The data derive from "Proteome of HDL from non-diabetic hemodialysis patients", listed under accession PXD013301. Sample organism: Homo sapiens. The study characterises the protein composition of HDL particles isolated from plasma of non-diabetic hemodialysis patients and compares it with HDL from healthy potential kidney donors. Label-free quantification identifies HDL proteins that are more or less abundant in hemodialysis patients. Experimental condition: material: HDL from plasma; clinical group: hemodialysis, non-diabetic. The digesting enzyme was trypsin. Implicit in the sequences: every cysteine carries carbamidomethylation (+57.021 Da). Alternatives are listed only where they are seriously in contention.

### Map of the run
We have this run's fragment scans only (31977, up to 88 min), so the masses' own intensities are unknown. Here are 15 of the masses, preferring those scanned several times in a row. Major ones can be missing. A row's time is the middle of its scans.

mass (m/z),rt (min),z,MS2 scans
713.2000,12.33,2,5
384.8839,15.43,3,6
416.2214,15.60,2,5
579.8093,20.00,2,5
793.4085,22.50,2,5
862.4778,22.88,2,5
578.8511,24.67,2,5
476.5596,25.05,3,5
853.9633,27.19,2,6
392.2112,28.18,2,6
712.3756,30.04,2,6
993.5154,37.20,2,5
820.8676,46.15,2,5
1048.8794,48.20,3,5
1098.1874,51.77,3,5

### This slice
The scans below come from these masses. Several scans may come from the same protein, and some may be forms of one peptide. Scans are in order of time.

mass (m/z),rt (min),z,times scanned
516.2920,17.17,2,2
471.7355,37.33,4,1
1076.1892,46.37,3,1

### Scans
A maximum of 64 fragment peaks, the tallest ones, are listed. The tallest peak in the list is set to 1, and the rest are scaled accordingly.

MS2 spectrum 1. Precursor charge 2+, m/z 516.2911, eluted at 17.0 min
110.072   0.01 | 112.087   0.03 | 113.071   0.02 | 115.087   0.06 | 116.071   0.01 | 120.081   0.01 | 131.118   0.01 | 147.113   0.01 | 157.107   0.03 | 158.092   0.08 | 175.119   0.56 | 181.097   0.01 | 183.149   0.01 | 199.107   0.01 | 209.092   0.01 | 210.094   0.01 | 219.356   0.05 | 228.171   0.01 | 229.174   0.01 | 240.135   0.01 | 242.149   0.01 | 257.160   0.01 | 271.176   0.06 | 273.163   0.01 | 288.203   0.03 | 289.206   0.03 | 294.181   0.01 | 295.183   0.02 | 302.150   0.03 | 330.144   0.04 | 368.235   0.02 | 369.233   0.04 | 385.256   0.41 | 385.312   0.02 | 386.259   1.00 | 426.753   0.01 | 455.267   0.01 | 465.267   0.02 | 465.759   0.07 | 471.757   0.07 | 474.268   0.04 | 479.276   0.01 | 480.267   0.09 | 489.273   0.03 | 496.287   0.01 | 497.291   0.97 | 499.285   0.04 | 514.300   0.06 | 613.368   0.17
Peptide call: no confident match

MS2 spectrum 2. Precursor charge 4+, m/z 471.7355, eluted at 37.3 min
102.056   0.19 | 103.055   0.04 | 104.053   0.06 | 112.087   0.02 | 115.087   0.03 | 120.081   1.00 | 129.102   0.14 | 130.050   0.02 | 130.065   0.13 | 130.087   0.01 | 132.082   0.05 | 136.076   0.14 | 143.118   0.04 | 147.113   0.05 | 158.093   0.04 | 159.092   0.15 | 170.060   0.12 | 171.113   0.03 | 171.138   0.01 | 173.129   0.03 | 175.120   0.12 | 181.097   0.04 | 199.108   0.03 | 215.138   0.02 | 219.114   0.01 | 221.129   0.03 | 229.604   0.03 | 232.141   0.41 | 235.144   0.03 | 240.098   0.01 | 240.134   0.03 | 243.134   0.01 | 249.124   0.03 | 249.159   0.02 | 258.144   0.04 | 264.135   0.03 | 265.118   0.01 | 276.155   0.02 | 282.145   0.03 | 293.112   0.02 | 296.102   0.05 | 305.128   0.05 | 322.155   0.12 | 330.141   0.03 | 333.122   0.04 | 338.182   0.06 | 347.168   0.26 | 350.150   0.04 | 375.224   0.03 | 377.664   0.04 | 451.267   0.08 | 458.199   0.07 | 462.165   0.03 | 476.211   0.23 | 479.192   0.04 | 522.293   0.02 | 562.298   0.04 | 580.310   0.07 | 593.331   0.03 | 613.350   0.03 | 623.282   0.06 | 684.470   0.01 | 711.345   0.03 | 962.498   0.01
Peptide call: unidentified

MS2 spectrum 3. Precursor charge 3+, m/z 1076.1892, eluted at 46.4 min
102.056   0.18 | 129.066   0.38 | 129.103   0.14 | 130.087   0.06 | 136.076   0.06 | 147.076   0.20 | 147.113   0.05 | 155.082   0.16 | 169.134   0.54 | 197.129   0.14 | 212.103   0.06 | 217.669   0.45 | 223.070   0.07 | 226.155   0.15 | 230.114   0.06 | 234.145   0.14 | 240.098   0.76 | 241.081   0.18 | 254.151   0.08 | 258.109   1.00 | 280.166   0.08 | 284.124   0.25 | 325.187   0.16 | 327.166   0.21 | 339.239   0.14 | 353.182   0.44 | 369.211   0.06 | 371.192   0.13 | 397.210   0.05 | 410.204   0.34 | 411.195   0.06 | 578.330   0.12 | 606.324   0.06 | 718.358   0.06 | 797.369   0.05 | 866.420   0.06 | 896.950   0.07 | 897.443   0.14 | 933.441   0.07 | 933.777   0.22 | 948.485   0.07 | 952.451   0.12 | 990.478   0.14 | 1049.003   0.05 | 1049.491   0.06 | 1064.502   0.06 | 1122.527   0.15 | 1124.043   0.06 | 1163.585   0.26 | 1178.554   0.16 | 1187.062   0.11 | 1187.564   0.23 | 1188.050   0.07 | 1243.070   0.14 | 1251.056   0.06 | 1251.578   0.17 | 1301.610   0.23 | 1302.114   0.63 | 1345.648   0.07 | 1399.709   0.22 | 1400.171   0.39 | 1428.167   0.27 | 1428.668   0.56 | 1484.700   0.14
Peptide call: EQLGPVTQEFWDN(-nh3)LEKETASLRQEMHK
How sure: 0.25
Also possible: EQLGPVTQEFWDNLEKETASLRQ(-nh3)EMHK (0.05)
From: Apolipoprotein A-I (APOA1, P15497, Bos taurus), a common contaminant, if the peptide is right
Fragment matches for the first candidate:
102.056   0.18 a1 | 129.066   0.38 unknown | 129.103   0.14 y1-H2O | 130.087   0.06 y1-NH3 | 136.076   0.06 unknown | 147.076   0.20 unknown | 147.113   0.05 y1 | 155.082   0.16 internal-GP | 169.134   0.54 internal-PV-CO | 197.129   0.14 internal-PV | 212.103   0.06 unknown | 217.669   0.45 unknown | 223.070   0.07 unknown | 226.155   0.15 unknown | 230.114   0.06 a2 | 234.145   0.14 unknown | 240.098   0.76 b2-H2O | 241.081   0.18 b2-NH3 | 254.151   0.08 internal-GPV | 258.109   1.00 b2 | 280.166   0.08 unknown | 284.124   0.25 unknown | 325.187   0.16 unknown | 327.166   0.21 unknown | 339.239   0.14 unknown | 353.182   0.44 b3-H2O | 369.211   0.06 unknown | 371.192   0.13 b3 | 397.210   0.05 unknown | 410.204   0.34 b4-H2O | 411.195   0.06 b4-NH3 | 578.330   0.12 unknown | 606.324   0.06 b6-H2O | 718.358   0.06 unknown | 797.369   0.05 unknown | 866.420   0.06 unknown | 896.950   0.07 unknown | 897.443   0.14 unknown | 933.441   0.07 unknown | 933.777   0.22 unknown | 948.485   0.07 unknown | 952.451   0.12 unknown | 990.478   0.14 unknown | 1049.003   0.05 unknown | 1049.491   0.06 y17^2 | 1064.502   0.06 b18^2 | 1122.527   0.15 unknown | 1124.043   0.06 unknown | 1163.585   0.26 unknown | 1178.554   0.16 y19-H2O^2 | 1187.062   0.11 unknown | 1187.564   0.23 y19^2 | 1188.050   0.07 unknown | 1243.070   0.14 y20-NH3^2 | 1251.056   0.06 unknown | 1251.578   0.17 y20^2 | 1301.610   0.23 unknown | 1302.114   0.63 y21^2 | 1345.648   0.07 unknown | 1399.709   0.22 unknown | 1400.171   0.39 y23^2 | 1428.167   0.27 unknown | 1428.668   0.56 y24^2 | 1484.700   0.14 unknown

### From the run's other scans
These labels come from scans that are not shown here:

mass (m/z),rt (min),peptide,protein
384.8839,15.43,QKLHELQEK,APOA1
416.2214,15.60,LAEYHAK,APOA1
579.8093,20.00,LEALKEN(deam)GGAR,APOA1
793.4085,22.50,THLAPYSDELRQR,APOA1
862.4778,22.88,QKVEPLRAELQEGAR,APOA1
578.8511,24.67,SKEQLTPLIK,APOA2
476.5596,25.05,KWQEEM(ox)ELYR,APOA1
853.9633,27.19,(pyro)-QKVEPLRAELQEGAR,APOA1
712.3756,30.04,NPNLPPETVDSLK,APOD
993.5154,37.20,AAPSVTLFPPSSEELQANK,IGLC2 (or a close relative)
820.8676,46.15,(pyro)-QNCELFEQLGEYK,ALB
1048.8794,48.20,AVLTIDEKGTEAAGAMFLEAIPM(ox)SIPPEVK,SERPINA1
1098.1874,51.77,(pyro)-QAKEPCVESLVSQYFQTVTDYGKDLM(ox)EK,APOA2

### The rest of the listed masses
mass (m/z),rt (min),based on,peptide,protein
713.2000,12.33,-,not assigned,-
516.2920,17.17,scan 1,not assigned,-
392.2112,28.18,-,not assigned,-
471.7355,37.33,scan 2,not assigned,-
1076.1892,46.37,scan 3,EQLGPVTQEFWDN(-nh3)LEKETASLRQEMHK (only a guess),"APOA1 of Bos taurus, a contaminant, if the peptide is right"